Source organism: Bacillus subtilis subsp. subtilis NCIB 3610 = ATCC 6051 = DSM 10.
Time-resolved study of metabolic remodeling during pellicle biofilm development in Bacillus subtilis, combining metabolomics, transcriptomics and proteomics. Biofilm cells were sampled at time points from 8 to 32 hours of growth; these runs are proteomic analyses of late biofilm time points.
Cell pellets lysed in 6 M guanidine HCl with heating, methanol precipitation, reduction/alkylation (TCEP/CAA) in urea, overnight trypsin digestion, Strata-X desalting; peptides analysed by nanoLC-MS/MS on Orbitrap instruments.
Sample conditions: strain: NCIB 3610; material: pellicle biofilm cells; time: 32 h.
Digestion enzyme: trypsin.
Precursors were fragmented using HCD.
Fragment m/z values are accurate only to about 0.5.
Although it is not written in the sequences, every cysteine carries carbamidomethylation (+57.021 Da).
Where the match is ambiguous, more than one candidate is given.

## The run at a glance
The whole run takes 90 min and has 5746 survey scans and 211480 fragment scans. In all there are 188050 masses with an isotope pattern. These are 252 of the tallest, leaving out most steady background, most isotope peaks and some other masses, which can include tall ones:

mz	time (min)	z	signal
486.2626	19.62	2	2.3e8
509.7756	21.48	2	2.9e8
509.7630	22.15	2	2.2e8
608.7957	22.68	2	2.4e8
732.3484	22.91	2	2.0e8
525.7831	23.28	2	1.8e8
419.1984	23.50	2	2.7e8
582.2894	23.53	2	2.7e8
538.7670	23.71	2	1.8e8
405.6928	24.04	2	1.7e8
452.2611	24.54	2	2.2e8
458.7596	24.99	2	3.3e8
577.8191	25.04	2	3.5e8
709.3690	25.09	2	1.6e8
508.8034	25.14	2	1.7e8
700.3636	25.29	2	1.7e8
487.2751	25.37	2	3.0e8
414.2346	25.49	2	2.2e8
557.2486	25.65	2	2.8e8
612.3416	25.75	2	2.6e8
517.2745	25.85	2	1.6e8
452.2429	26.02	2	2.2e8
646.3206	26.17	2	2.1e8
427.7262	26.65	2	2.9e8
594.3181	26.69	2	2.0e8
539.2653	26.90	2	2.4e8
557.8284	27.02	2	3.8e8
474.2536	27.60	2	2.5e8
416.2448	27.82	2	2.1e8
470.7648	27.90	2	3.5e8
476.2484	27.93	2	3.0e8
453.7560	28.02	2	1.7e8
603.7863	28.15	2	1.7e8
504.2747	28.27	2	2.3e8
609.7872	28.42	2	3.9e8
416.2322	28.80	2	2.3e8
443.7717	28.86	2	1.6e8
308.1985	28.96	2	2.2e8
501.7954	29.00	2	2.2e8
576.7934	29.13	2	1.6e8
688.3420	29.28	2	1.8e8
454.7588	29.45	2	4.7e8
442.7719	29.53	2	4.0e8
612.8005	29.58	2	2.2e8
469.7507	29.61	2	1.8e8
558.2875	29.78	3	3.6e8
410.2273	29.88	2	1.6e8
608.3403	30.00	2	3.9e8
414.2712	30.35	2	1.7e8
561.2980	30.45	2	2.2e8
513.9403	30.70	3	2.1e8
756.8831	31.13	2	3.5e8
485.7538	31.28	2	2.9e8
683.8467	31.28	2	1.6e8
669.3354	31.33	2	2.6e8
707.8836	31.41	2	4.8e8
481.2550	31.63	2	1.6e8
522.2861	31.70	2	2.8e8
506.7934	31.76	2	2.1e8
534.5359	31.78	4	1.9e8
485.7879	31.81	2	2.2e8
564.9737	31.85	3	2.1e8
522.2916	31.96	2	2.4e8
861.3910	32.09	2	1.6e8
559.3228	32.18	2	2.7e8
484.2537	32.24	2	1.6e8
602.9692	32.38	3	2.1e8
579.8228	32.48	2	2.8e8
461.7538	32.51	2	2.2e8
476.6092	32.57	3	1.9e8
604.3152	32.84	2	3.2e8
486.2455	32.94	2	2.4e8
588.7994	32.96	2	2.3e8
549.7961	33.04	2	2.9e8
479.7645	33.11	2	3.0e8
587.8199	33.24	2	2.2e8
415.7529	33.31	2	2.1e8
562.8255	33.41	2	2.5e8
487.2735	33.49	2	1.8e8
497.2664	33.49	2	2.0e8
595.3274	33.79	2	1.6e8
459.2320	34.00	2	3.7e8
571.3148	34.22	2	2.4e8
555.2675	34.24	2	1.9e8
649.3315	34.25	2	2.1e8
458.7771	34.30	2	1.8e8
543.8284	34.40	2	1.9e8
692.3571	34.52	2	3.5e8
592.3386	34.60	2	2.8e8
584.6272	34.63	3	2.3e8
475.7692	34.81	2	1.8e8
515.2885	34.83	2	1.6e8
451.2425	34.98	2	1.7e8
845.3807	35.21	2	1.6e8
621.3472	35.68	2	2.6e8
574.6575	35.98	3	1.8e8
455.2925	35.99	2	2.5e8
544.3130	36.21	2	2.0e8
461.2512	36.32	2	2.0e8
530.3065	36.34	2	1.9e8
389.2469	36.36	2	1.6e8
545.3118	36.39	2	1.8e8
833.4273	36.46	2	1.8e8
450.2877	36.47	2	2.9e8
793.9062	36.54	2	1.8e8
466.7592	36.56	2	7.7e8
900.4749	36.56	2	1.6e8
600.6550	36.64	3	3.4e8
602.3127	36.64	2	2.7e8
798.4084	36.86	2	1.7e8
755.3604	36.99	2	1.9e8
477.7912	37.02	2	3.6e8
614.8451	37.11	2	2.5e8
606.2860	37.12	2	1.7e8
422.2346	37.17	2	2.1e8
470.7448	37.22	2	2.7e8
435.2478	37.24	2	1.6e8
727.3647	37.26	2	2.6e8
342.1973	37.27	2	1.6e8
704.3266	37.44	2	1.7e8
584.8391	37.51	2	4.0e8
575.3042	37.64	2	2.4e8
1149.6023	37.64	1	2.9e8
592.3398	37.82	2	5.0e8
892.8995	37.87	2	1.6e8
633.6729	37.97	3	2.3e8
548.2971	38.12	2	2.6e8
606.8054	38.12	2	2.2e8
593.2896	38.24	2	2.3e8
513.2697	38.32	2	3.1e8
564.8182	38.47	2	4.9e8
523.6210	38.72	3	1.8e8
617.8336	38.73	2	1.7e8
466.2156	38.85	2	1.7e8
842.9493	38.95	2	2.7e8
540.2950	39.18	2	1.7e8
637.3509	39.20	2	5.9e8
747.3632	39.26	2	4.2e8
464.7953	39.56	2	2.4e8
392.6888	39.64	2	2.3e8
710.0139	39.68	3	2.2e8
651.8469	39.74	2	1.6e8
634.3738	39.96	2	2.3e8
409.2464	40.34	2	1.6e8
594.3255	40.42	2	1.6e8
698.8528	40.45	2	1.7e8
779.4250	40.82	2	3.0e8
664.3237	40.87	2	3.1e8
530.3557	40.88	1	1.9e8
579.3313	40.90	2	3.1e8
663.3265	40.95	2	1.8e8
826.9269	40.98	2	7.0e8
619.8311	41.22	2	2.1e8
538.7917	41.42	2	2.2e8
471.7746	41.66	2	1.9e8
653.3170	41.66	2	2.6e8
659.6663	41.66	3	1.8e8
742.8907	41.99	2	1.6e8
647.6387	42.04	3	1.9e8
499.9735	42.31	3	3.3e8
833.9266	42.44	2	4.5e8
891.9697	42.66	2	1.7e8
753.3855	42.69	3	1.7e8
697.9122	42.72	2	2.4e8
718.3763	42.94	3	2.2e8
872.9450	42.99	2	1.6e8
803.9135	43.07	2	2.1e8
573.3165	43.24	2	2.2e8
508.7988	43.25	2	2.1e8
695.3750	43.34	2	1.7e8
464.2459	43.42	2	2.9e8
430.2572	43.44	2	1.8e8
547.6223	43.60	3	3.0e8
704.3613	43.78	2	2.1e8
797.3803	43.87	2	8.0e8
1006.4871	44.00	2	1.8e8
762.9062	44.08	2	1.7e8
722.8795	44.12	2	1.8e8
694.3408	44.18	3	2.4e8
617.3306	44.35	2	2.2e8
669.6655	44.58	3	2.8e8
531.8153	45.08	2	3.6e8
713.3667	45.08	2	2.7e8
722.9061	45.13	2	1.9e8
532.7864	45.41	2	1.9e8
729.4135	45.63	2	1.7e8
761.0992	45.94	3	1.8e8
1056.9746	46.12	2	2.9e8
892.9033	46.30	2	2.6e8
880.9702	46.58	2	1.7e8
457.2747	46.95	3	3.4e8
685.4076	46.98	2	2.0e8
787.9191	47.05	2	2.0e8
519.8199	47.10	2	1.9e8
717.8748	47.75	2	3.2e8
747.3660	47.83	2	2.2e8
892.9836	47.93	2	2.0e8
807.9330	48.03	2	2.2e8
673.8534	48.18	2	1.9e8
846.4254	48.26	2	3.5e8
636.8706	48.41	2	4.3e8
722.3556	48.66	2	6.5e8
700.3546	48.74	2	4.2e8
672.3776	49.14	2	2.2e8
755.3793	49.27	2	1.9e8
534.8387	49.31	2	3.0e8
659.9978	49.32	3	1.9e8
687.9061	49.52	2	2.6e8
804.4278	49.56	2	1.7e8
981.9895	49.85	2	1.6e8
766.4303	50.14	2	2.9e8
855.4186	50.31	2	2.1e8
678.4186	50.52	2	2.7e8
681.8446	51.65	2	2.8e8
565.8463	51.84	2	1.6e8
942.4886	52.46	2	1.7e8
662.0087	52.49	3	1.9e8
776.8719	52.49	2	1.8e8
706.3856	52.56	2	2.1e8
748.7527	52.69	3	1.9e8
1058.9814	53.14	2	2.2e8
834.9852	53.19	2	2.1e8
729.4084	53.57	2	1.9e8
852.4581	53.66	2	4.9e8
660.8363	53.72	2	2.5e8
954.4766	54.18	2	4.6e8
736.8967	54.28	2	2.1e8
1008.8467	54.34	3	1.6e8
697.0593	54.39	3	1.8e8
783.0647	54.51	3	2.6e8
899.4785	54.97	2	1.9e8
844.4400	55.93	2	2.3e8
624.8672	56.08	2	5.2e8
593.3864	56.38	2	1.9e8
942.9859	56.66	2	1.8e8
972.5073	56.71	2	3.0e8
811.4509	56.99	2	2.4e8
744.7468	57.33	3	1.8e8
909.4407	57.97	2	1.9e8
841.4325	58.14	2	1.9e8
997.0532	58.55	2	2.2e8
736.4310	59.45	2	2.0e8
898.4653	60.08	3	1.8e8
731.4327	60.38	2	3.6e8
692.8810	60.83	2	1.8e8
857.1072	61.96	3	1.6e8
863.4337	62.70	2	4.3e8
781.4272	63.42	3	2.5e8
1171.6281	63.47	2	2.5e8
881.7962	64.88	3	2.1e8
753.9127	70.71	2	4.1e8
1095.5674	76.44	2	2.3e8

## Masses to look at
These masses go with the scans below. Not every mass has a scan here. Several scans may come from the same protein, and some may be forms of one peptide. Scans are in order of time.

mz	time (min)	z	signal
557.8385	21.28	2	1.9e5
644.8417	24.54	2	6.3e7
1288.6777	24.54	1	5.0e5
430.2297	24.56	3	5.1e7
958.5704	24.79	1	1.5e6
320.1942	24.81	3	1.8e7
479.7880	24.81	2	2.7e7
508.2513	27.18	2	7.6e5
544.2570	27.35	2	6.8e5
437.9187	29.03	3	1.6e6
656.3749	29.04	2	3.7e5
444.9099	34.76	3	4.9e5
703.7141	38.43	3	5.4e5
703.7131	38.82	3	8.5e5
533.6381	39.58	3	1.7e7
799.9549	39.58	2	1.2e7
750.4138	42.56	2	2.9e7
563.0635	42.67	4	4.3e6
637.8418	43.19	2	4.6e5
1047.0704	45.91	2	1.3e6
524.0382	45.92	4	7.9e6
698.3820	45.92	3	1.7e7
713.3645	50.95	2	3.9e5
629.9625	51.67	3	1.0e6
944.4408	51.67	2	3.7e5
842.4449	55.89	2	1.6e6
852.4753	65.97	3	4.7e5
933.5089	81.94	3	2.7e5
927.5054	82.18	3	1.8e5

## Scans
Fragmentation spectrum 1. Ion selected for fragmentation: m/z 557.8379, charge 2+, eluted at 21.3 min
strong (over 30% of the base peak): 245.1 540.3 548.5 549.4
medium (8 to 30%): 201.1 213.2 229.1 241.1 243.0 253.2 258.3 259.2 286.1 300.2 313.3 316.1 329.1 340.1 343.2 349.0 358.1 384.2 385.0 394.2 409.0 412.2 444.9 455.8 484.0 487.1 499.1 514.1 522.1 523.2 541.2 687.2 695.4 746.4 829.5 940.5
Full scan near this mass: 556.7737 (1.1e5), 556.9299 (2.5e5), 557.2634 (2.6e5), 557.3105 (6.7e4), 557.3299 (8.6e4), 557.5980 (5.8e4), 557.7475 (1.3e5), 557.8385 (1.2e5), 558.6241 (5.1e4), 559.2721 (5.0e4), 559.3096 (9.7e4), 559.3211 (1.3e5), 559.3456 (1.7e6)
Rank 1: REVSLNIKR
Probability: 80%
Source protein: Small ribosomal subunit protein uS13 (rpsM, P20282), if the peptide is right
Peak labels:
- 829.5: y7
- 286.1: b2
- 940.5: b8
- 548.5: precursor-H2O++

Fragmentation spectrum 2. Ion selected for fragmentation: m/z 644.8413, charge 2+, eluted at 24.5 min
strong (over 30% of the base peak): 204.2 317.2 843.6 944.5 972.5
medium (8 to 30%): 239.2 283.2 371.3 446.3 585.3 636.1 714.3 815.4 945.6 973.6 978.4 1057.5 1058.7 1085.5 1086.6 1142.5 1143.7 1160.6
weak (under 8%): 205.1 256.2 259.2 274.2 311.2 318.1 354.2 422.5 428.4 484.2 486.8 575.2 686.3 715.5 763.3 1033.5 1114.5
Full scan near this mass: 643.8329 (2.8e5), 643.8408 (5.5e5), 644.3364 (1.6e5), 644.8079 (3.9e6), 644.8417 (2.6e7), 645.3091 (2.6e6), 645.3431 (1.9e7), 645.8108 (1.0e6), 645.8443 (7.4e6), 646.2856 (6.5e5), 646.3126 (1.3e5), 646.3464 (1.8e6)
Rank 1: VRDLTEEELGK
Probability: 99%
Source protein: Small ribosomal subunit protein uS13 (rpsM, P20282)
Peak labels:
- 204.2: y2
- 317.2: y3
- 446.3: y4
- 575.2: y5
- 1033.5: y9
- 256.2: b2
- 371.3: b3
- 484.2: b4
- 585.3: b5
- 714.3: b6
- 843.6: b7
- 972.5: b8
- 486.8: b8++
- 1085.5: b9
- 1142.5: b10
- 428.4: y4-H2O
- 686.3: y6-H2O
- 239.2: b2-NH3
- 354.2: b3-NH3
- 815.4: a7
- 944.5: a8
- 1057.5: a9
- 1114.5: a10
- 636.1: precursor-H2O++
- 715.5: b6 iso1
- 973.6: b8 iso1
- 1086.6: b9 iso1
- 1143.7: b10 iso1

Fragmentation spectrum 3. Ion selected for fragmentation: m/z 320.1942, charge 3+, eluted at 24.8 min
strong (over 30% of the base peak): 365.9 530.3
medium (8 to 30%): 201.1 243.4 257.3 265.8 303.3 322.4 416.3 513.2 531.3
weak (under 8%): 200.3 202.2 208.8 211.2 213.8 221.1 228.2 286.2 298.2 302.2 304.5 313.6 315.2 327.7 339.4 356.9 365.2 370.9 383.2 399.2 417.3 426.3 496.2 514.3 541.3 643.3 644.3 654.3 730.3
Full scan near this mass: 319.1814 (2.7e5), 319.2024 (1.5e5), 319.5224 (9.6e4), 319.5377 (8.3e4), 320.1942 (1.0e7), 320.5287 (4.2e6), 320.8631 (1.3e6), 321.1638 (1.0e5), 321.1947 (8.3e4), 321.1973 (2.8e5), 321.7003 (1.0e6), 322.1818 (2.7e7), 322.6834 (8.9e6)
Rank 1: EVSLNIKR
Probability: 99%
Source protein: Small ribosomal subunit protein uS13 (rpsM, P20282)
Peak labels:
- 303.3: y2
- 416.3: y3
- 530.3: y4
- 265.8: y4++
- 643.3: y5
- 322.4: y5++
- 730.3: y6
- 365.9: y6++
- 513.2: y4-NH3
- 211.2: b2-H2O
- 201.1: a2
- 417.3: y3 iso1
- 514.3: y4-NH3 iso1
- 531.3: y4 iso1
- 644.3: y5 iso1

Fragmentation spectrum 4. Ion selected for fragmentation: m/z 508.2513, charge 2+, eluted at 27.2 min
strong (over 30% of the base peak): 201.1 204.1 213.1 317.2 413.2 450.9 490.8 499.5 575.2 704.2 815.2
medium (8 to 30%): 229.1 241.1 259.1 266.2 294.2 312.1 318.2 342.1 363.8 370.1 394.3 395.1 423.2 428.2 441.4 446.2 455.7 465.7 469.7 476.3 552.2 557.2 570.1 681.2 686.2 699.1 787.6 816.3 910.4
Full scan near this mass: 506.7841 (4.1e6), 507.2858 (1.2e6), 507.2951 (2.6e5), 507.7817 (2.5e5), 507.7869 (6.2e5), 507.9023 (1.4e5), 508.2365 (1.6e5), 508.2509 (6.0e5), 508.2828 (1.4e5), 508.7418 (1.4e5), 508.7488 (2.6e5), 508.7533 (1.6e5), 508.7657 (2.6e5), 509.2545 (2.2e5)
Compared with scan 2, the neutral mass is about 273.18 Da lighter. Recurring here: scan 2's y2, y3, y4 and y5. Moved by the same mass: that scan's b5 to 312.1 (b3 here), b7 to 570.1 (b5 here), b8 to 699.1 (b6 here).
Rank 1: DLT[Dehydrated]EEELGK
Probability: 90%
Source protein: Small ribosomal subunit protein uS13 (rpsM, P20282)
Peak labels:
- 204.1: y2
- 317.2: y3
- 446.2: y4
- 575.2: y5
- 704.2: y6
- 394.3: y7++
- 450.9: y8++
- 229.1: b2
- 312.1: b3
- 570.1: b5
- 699.1: b6
- 428.2: y4-H2O
- 557.2: y5-H2O
- 686.2: y6-H2O
- 294.2: b3-H2O
- 423.2: b4-H2O
- 552.2: b5-H2O
- 681.2: b6-H2O
- 201.1: a2
- 499.5: precursor-H2O++

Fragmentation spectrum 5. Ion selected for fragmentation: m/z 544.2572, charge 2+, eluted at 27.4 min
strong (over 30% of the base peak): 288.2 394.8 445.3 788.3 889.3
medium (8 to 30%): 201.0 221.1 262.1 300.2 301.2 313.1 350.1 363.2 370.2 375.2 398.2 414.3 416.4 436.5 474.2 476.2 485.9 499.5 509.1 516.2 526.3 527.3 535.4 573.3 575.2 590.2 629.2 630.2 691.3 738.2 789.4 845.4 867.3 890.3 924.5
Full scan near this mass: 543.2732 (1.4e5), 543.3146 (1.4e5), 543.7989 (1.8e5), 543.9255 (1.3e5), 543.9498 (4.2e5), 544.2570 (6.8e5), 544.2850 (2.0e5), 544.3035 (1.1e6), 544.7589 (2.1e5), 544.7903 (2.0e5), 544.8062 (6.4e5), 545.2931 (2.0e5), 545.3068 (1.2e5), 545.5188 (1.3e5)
Rank 1: YGEYTADLR
Probability: 99%
Source protein: Melibiose/raffinose/stachyose-binding protein MelE (melE, O34335)
Peak labels:
- 288.2: y2
- 474.2: y4
- 575.2: y5
- 738.2: y6
- 867.3: y7
- 924.5: y8
- 221.1: b2
- 350.1: b3
- 535.4: precursor-H2O++

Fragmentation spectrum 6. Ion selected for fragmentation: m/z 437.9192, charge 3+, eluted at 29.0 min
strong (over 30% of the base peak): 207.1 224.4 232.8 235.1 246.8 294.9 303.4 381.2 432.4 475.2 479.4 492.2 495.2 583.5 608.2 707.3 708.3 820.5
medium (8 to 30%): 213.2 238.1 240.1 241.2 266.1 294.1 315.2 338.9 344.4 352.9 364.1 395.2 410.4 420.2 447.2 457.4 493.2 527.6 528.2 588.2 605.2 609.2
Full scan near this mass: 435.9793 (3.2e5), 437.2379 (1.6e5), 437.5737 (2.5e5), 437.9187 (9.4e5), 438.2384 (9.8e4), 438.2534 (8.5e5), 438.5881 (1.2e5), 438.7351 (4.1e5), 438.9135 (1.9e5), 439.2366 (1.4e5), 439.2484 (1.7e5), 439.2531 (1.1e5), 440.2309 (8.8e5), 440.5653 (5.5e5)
Rank 1: KEPHIVINSFK
Probability: 99%
Source protein: Uncharacterized MFS-type transporter YxiO (yxiO, P42306)
Peak labels:
- 294.1: y2
- 381.2: y3
- 495.2: y4
- 608.2: y5
- 707.3: y6
- 820.5: y7
- 479.4: y8++
- 528.2: y9++
- 395.2: y10+++
- 492.2: b4
- 246.8: b4++
- 605.2: b5
- 303.4: b5++
- 352.9: b6++
- 583.5: b10++
- 364.1: y3-NH3
- 240.1: b2-H2O
- 475.2: b4-NH3
- 457.4: b8-H2O++
- 493.2: b4 iso1
- 609.2: y5 iso1
- 708.3: y6 iso1

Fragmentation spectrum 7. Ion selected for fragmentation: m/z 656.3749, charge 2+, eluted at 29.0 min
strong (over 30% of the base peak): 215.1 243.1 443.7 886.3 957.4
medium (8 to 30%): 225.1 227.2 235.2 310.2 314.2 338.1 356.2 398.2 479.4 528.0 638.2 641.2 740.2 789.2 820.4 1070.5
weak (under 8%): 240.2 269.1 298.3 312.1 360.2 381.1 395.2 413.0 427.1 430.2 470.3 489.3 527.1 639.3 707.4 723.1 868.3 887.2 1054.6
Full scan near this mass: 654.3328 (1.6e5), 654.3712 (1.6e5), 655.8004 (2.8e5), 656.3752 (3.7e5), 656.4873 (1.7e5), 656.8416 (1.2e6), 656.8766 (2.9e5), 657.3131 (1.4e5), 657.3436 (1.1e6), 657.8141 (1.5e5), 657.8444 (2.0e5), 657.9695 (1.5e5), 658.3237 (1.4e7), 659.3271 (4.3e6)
Same neutral mass as scan 6, in a different charge state and at about the same time. The peaks in common include that scan's y3, y6, y7, y8++ and y9++.
Rank 1: KEPHIVINSFK
Probability: 99%
Source protein: Uncharacterized MFS-type transporter YxiO (yxiO, P42306)
Peak labels:
- 381.1: y3
- 707.4: y6
- 820.4: y7
- 957.4: y8
- 479.4: y8++
- 1054.6: y9
- 528.0: y9++
- 470.3: y8-H2O++
- 240.2: b2-H2O
- 338.1: b3-NH3

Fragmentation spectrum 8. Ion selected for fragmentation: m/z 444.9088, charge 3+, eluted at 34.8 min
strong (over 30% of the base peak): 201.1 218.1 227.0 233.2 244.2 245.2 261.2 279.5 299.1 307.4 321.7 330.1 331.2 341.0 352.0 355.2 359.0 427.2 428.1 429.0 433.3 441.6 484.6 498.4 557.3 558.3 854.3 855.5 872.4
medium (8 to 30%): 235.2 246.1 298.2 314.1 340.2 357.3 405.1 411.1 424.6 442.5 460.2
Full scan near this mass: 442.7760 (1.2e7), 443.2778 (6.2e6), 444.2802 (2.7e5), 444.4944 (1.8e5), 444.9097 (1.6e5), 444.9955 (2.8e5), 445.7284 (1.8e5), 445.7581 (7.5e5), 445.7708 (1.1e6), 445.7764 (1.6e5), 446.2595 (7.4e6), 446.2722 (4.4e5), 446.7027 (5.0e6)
Rank 1: IFSLNSNPELAK
Probability: 99%
Source protein: Ribose-phosphate pyrophosphokinase (prs, P14193)
Peak labels:
- 218.1: y2
- 331.2: y3
- 460.2: y4
- 557.3: y5
- 872.4: y8
- 261.2: b2
- 314.1: y3-NH3
- 233.2: a2

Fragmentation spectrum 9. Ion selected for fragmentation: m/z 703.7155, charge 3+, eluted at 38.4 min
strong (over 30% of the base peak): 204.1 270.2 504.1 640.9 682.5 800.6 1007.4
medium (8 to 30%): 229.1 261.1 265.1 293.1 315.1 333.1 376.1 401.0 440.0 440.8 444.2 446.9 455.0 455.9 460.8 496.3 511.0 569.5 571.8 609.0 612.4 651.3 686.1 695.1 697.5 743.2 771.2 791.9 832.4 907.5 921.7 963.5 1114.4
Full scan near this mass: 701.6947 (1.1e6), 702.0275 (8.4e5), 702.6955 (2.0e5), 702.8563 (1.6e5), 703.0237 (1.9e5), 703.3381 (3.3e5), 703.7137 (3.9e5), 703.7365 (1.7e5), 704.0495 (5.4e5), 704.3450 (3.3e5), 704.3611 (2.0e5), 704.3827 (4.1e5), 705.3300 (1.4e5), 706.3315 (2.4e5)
Rank 1: RPRPNVAEVM[Oxidation]NIVGNIEGK
Probability: 90%
Source protein: Ribose-phosphate pyrophosphokinase (prs, P14193)
Peak labels:
- 204.1: y2
- 333.1: y3
- 460.8: b8++
- 640.9: b11++
- 697.5: b12++
- 832.4: b15++
- 315.1: y3-H2O

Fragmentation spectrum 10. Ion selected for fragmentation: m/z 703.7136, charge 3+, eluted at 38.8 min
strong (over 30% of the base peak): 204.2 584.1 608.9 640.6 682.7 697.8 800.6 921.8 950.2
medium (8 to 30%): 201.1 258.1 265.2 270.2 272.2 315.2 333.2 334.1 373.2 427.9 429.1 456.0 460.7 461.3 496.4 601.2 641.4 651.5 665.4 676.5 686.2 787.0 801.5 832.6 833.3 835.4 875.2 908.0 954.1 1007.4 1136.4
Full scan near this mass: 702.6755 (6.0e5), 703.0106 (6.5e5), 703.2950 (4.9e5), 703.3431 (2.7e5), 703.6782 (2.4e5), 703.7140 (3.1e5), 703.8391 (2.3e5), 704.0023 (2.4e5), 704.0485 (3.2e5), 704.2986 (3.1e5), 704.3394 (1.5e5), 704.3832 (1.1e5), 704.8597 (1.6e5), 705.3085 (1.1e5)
Same precursor as scan 9 and at about the same time. Recurring here: scan 9's b8++, b11++, b15++, y2 and y3.
Rank 1: RPRPNVAEVM[Oxidation]NIVGNIEGK
Probability: 90%
Source protein: Ribose-phosphate pyrophosphokinase (prs, P14193)
Peak labels:
- 204.2: y2
- 333.2: y3
- 460.7: b8++
- 584.1: b10++
- 640.6: b11++
- 427.9: b11+++
- 832.6: b15++
- 315.2: y3-H2O

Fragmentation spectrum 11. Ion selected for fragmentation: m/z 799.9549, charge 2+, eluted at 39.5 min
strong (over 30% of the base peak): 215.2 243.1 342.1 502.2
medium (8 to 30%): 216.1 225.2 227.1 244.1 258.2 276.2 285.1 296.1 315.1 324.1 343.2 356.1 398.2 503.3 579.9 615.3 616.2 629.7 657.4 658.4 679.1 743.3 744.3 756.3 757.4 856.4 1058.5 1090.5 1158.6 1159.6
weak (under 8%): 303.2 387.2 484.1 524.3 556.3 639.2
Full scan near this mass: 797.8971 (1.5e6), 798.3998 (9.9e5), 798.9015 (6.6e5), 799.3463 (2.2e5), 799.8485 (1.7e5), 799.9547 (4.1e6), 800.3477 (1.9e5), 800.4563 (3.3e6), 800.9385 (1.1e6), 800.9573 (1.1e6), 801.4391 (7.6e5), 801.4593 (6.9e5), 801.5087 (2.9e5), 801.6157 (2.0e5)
Rank 1: ELVVTNSIKLPEEK
Probability: 99%
Source protein: Ribose-phosphate pyrophosphokinase (prs, P14193)
Peak labels:
- 276.2: y2
- 502.2: y4
- 615.3: y5
- 1158.6: y10
- 579.9: y10++
- 679.1: y12++
- 243.1: b2
- 342.1: b3
- 258.2: y2-H2O
- 387.2: y3-H2O
- 225.2: b2-H2O
- 324.1: b3-H2O
- 524.3: b5-H2O
- 639.2: b6-NH3
- 215.2: a2
- 743.3: b7 or y6
- 856.4: b8 or y7
- 503.3: y4 iso1

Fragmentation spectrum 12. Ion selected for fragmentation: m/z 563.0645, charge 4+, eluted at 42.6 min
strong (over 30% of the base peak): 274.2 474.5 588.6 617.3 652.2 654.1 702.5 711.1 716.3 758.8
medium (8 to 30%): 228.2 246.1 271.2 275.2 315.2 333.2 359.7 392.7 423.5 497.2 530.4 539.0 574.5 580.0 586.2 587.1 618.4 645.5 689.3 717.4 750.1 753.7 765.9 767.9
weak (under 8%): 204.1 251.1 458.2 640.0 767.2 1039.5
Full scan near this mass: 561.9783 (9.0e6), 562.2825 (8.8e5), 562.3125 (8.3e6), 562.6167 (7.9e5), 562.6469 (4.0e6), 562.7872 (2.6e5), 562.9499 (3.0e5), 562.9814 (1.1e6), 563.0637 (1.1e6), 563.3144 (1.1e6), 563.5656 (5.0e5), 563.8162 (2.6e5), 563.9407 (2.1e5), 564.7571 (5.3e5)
Compared with scan 9, this peptide measures about 140.10 Da heavier. Recurring here: that scan's y2 and y3. Moved by the same mass, divided by the ion's charge: that scan's b11++ to 711.1 (b12++ here).
Rank 1: RRPRPNVAEVMNIVGNIEGK
Probability: 90%
Source protein: Ribose-phosphate pyrophosphokinase (prs, P14193)
Peak labels:
- 204.1: y2
- 333.2: y3
- 617.3: y6
- 716.3: y7
- 652.2: y12++
- 539.0: b9++
- 588.6: b10++
- 392.7: b10+++
- 654.1: b11++
- 711.1: b12++
- 640.0: b17+++
- 315.2: y3-H2O
- 474.5: b8++ or b12+++
- 618.4: y6 iso1
- 717.4: y7 iso1

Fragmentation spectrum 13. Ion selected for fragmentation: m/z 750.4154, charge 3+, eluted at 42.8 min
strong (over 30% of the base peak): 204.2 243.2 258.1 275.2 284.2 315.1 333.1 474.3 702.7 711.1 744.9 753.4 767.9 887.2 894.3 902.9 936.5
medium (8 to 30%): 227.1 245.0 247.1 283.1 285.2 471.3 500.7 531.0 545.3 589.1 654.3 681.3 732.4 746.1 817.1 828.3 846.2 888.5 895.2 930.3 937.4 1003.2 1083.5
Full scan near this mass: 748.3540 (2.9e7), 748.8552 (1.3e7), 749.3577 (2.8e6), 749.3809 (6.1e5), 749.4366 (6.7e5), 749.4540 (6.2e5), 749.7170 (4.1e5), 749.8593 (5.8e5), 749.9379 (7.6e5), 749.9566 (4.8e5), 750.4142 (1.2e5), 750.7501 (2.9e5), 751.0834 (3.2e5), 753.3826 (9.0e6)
The same neutral mass as scan 12, in a different charge state and at about the same time. Recurring here: that scan's b11++, b12++, y2 and y3.
Rank 1: RRPRPNVAEVMNIVGNIEGK
Probability: 90%
Source protein: Ribose-phosphate pyrophosphokinase (prs, P14193)
Peak labels:
- 204.2: y2
- 333.1: y3
- 654.3: b11++
- 711.1: b12++
- 767.9: b13++
- 817.1: b14++
- 545.3: b14+++
- 902.9: b16++
- 474.3: b8++ or b12+++

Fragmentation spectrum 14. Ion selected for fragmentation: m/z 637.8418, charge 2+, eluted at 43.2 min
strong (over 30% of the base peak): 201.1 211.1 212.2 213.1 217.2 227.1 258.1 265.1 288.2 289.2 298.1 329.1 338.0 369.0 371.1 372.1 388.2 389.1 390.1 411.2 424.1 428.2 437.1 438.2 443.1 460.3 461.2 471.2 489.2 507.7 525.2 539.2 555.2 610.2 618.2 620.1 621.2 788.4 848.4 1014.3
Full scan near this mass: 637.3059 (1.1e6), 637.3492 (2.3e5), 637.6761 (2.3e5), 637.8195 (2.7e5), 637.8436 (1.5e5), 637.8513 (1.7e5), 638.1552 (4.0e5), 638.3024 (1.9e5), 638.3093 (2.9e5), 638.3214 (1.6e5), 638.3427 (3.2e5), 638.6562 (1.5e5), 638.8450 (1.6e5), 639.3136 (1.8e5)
Rank 1: SQLIELMAQNK
Probability: 35%
Source protein: Melibiose/raffinose/stachyose-binding protein MelE (melE, O34335), if the peptide is right
Peak labels:
- 389.1: y3
- 460.3: y4
- 329.1: b3
- 1014.3: b9
- 371.1: y3-H2O
- 424.1: b4-H2O

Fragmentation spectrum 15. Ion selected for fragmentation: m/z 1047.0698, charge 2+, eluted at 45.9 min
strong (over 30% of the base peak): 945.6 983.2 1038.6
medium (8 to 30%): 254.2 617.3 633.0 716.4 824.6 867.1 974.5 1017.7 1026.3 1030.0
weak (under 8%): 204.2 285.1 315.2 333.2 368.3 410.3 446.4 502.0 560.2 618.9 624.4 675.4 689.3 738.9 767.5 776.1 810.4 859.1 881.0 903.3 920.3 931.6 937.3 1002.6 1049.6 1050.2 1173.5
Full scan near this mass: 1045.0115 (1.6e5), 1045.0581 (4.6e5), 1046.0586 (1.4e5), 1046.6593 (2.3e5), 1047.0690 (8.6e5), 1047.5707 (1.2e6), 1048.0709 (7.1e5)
Against scan 10, this peptide measures about 15.99 Da lighter. Shared peaks include that scan's y2 and y3. Moved by the same mass, divided by the ion's charge: scan 10's b11++ to 633.0, b15++ to 824.6.
Rank 1: RPRPNVAEVMNIVGNIEGK
Probability: 99%
Source protein: Ribose-phosphate pyrophosphokinase (prs, P14193)
Peak labels:
- 204.2: y2
- 333.2: y3
- 446.4: y4
- 560.2: y5
- 617.3: y6
- 716.4: y7
- 1173.5: y11
- 254.2: b2
- 410.3: b3
- 633.0: b11++
- 689.3: b12++
- 738.9: b13++
- 824.6: b15++
- 881.0: b16++
- 945.6: b17++
- 974.5: b18++
- 315.2: y3-H2O
- 1002.6: b9-NH3

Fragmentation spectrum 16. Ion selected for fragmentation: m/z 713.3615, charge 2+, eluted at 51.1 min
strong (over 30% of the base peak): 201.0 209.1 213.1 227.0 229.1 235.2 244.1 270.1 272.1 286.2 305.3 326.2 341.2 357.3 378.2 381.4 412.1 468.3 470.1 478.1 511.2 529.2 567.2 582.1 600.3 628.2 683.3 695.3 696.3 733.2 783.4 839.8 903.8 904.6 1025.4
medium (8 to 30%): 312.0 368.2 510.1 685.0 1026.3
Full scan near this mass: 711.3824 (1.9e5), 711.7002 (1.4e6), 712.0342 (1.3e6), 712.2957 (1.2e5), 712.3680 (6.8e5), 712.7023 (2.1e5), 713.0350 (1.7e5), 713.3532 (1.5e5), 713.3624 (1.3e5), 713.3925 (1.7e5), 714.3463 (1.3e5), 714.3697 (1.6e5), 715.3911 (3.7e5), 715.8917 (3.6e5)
Rank 1: none found

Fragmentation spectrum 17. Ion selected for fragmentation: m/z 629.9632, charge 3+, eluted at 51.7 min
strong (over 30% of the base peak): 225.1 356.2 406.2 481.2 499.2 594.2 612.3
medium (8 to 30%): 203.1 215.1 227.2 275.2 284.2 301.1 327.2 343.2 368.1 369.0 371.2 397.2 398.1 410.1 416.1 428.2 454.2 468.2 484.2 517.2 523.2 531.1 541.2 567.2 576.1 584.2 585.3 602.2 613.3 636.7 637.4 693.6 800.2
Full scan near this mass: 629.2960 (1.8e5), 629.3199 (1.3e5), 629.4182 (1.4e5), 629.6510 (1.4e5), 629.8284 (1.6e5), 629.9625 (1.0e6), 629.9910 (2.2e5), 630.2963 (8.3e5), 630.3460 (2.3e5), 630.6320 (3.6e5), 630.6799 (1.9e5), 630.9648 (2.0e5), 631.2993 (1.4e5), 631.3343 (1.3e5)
Rank 1: MAANDLPDLFDTHGWGK
Probability: 90%
Source protein: Melibiose/raffinose/stachyose-binding protein MelE (melE, O34335)
Peak labels:
- 584.2: y5
- 343.2: y6++
- 800.2: y7
- 531.1: y9++
- 636.7: y11++
- 693.6: y12++
- 203.1: b2
- 602.2: b11++
- 371.2: b4-NH3

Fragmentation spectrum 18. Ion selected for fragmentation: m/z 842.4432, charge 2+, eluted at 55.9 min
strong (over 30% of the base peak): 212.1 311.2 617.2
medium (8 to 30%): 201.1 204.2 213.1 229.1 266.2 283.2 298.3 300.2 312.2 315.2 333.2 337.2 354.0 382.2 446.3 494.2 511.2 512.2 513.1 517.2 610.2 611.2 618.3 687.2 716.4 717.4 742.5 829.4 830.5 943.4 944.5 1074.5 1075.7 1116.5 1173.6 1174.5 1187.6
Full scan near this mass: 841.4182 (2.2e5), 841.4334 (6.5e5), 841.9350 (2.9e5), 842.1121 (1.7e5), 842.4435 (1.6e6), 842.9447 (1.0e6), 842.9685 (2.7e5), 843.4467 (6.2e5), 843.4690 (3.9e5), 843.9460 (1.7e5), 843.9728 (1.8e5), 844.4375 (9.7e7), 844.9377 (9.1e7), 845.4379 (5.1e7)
Compared with scan 15, this peptide measures about 409.25 Da lighter. Recurring here: that scan's y2, y3, y4, y6, y7 and y11.
Rank 1: PNVAEVMNIVGNIEGK
Probability: 99%
Source protein: Ribose-phosphate pyrophosphokinase (prs, P14193)
Peak labels:
- 204.2: y2
- 333.2: y3
- 446.3: y4
- 617.2: y6
- 716.4: y7
- 829.4: y8
- 943.4: y9
- 1074.5: y10
- 1173.6: y11
- 212.1: b2
- 311.2: b3
- 382.2: b4
- 511.2: b5
- 610.2: b6
- 315.2: y3-H2O
- 494.2: b5-NH3
- 283.2: a3

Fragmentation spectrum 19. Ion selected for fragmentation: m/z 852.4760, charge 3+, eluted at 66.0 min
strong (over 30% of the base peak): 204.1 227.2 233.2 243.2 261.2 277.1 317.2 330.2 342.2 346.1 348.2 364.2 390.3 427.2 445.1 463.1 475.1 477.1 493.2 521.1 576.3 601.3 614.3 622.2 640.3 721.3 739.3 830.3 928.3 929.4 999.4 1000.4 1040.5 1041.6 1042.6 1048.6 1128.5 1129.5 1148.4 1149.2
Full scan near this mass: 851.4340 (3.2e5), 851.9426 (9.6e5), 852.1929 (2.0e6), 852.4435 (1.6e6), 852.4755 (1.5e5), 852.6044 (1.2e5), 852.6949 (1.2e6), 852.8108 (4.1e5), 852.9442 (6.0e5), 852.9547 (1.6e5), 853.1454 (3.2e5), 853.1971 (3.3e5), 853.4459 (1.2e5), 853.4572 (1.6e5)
Rank 1: IFSLNSNPELAKEIADIVGVQLGK
Probability: 90%
Source protein: Ribose-phosphate pyrophosphokinase (prs, P14193)
Peak labels:
- 204.1: y2
- 317.2: y3
- 445.1: y4
- 601.3: y6
- 999.4: y10
- 721.3: y14++
- 1148.4: y22++
- 261.2: b2
- 348.2: b3
- 427.2: y4-H2O
- 233.2: a2
- 928.3: y9 or b17++

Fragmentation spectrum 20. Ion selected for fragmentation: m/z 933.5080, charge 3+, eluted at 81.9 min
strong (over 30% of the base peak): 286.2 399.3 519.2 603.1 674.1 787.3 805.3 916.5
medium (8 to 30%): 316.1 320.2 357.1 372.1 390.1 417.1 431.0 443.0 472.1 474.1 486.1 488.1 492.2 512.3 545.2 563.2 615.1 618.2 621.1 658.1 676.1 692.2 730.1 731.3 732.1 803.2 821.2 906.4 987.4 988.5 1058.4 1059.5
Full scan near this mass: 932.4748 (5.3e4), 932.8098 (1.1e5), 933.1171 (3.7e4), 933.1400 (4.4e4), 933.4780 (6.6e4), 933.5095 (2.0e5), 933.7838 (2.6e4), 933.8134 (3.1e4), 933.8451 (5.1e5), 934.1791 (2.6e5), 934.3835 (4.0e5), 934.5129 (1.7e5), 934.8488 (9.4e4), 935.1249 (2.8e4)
Rank 1: TAILIDDIIDTAGTITLAANALVEN[Deamidated]GAK
Probability: 85%
Source protein: Ribose-phosphate pyrophosphokinase (prs, P14193)
Peak labels:
- 390.1: y4
- 519.2: y5
- 618.2: y6
- 916.5: y9
- 987.4: y10
- 1058.4: y11
- 286.2: b3
- 399.3: b4
- 512.3: b5
- 906.4: b18++
- 805.3: b16-H2O++
- 988.5: y10 iso1

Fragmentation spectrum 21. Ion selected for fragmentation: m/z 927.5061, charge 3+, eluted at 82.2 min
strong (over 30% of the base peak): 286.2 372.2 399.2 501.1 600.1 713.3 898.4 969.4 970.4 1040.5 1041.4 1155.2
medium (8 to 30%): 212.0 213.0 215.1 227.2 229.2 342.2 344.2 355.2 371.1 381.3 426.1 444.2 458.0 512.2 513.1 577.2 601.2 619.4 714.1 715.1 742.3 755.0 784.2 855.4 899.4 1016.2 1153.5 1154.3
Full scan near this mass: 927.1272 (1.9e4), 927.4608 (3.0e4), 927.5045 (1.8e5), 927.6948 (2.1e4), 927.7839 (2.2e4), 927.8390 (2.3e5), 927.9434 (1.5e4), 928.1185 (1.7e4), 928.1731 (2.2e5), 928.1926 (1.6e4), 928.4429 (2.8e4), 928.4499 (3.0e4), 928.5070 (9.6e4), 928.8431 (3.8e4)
Relative to scan 20, this peptide measures about 18.01 Da lighter. The peaks in common include that scan's b3 and b4. Moved by the same mass: that scan's y4 to 372.2, y5 to 501.1, y6 to 600.1, y9 to 898.4, y10 to 969.4.
Rank 1: TAILIDDIIDTAGTITLAANALVEN[Ammonia-loss]GAK
Probability: 70%
Source protein: Ribose-phosphate pyrophosphokinase (prs, P14193), if the peptide is right
Peak labels:
- 372.2: y4
- 501.1: y5
- 600.1: y6
- 713.3: y7
- 784.2: y8
- 898.4: y9
- 969.4: y10
- 1040.5: y11
- 1153.5: y12
- 577.2: y12++
- 286.2: b3
- 399.2: b4
- 742.3: b7
- 855.4: b8
- 355.2: y4-NH3
- 381.3: b4-H2O
- 755.0: b15-H2O++ or y16-NH3++
- 601.2: y6 iso1
- 714.1: y7 iso1
- 899.4: y9 iso1
- 970.4: y10 iso1
- 1041.4: y11 iso1

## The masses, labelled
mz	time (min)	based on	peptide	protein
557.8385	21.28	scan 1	REVSLNIKR (uncertain)	rpsM, if the peptide is right
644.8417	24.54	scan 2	VRDLTEEELGK	rpsM
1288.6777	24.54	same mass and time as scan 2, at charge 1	VRDLTEEELGK	rpsM
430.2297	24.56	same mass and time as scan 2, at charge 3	VRDLTEEELGK	rpsM
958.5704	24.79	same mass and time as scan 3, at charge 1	EVSLNIKR	rpsM
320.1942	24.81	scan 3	EVSLNIKR	rpsM
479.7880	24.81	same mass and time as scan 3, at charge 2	EVSLNIKR	rpsM
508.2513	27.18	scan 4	DLT[Dehydrated]EEELGK	rpsM
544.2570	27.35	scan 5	YGEYTADLR	melE
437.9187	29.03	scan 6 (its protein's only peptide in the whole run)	KEPHIVINSFK	yxiO (rests on one peptide)
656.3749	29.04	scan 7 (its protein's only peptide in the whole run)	KEPHIVINSFK	yxiO (rests on one peptide)
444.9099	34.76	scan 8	IFSLNSNPELAK	prs
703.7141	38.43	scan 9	RPRPNVAEVM[Oxidation]NIVGNIEGK	prs
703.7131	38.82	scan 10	RPRPNVAEVM[Oxidation]NIVGNIEGK	prs
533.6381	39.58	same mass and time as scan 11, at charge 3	ELVVTNSIKLPEEK	prs
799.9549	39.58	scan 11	ELVVTNSIKLPEEK	prs
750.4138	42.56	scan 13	RRPRPNVAEVMNIVGNIEGK	prs
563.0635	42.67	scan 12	RRPRPNVAEVMNIVGNIEGK	prs
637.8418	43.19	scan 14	SQLIELMAQNK (only a guess)	melE, if the peptide is right
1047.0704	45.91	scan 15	RPRPNVAEVMNIVGNIEGK	prs
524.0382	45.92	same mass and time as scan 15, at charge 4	RPRPNVAEVMNIVGNIEGK	prs
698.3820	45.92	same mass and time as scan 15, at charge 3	RPRPNVAEVMNIVGNIEGK	prs
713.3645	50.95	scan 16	unlabelled	-
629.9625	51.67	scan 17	MAANDLPDLFDTHGWGK	melE
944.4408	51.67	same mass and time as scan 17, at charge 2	MAANDLPDLFDTHGWGK	melE
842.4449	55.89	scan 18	PNVAEVMNIVGNIEGK	prs
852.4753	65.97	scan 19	IFSLNSNPELAKEIADIVGVQLGK	prs
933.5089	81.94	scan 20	TAILIDDIIDTAGTITLAANALVEN[Deamidated]GAK	prs
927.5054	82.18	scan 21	TAILIDDIIDTAGTITLAANALVEN[Ammonia-loss]GAK (uncertain)	prs, if the peptide is right

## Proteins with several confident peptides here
- Scans 2, 3 and 4: 3 peptides of Small ribosomal subunit protein uS13 (rpsM, P20282). These scans cover residues 45-55 and 72-79 of its 121 residues. Scan 1 may belong here too.
- Scans 5 and 17: 2 peptides of Melibiose/raffinose/stachyose-binding protein MelE (melE, O34335). These scans cover residues 81-97 and 100-108 of its 426 residues. Scan 14 may belong here too.
- Scans 8, 9, 10, 11, 12, 13, 15, 18, 19 and 20: 7 peptides of Ribose-phosphate pyrophosphokinase (prs, P14193). These scans cover residues 12-35, 199-246 and 272-285 of its 317 residues. Scan 21 may belong here too.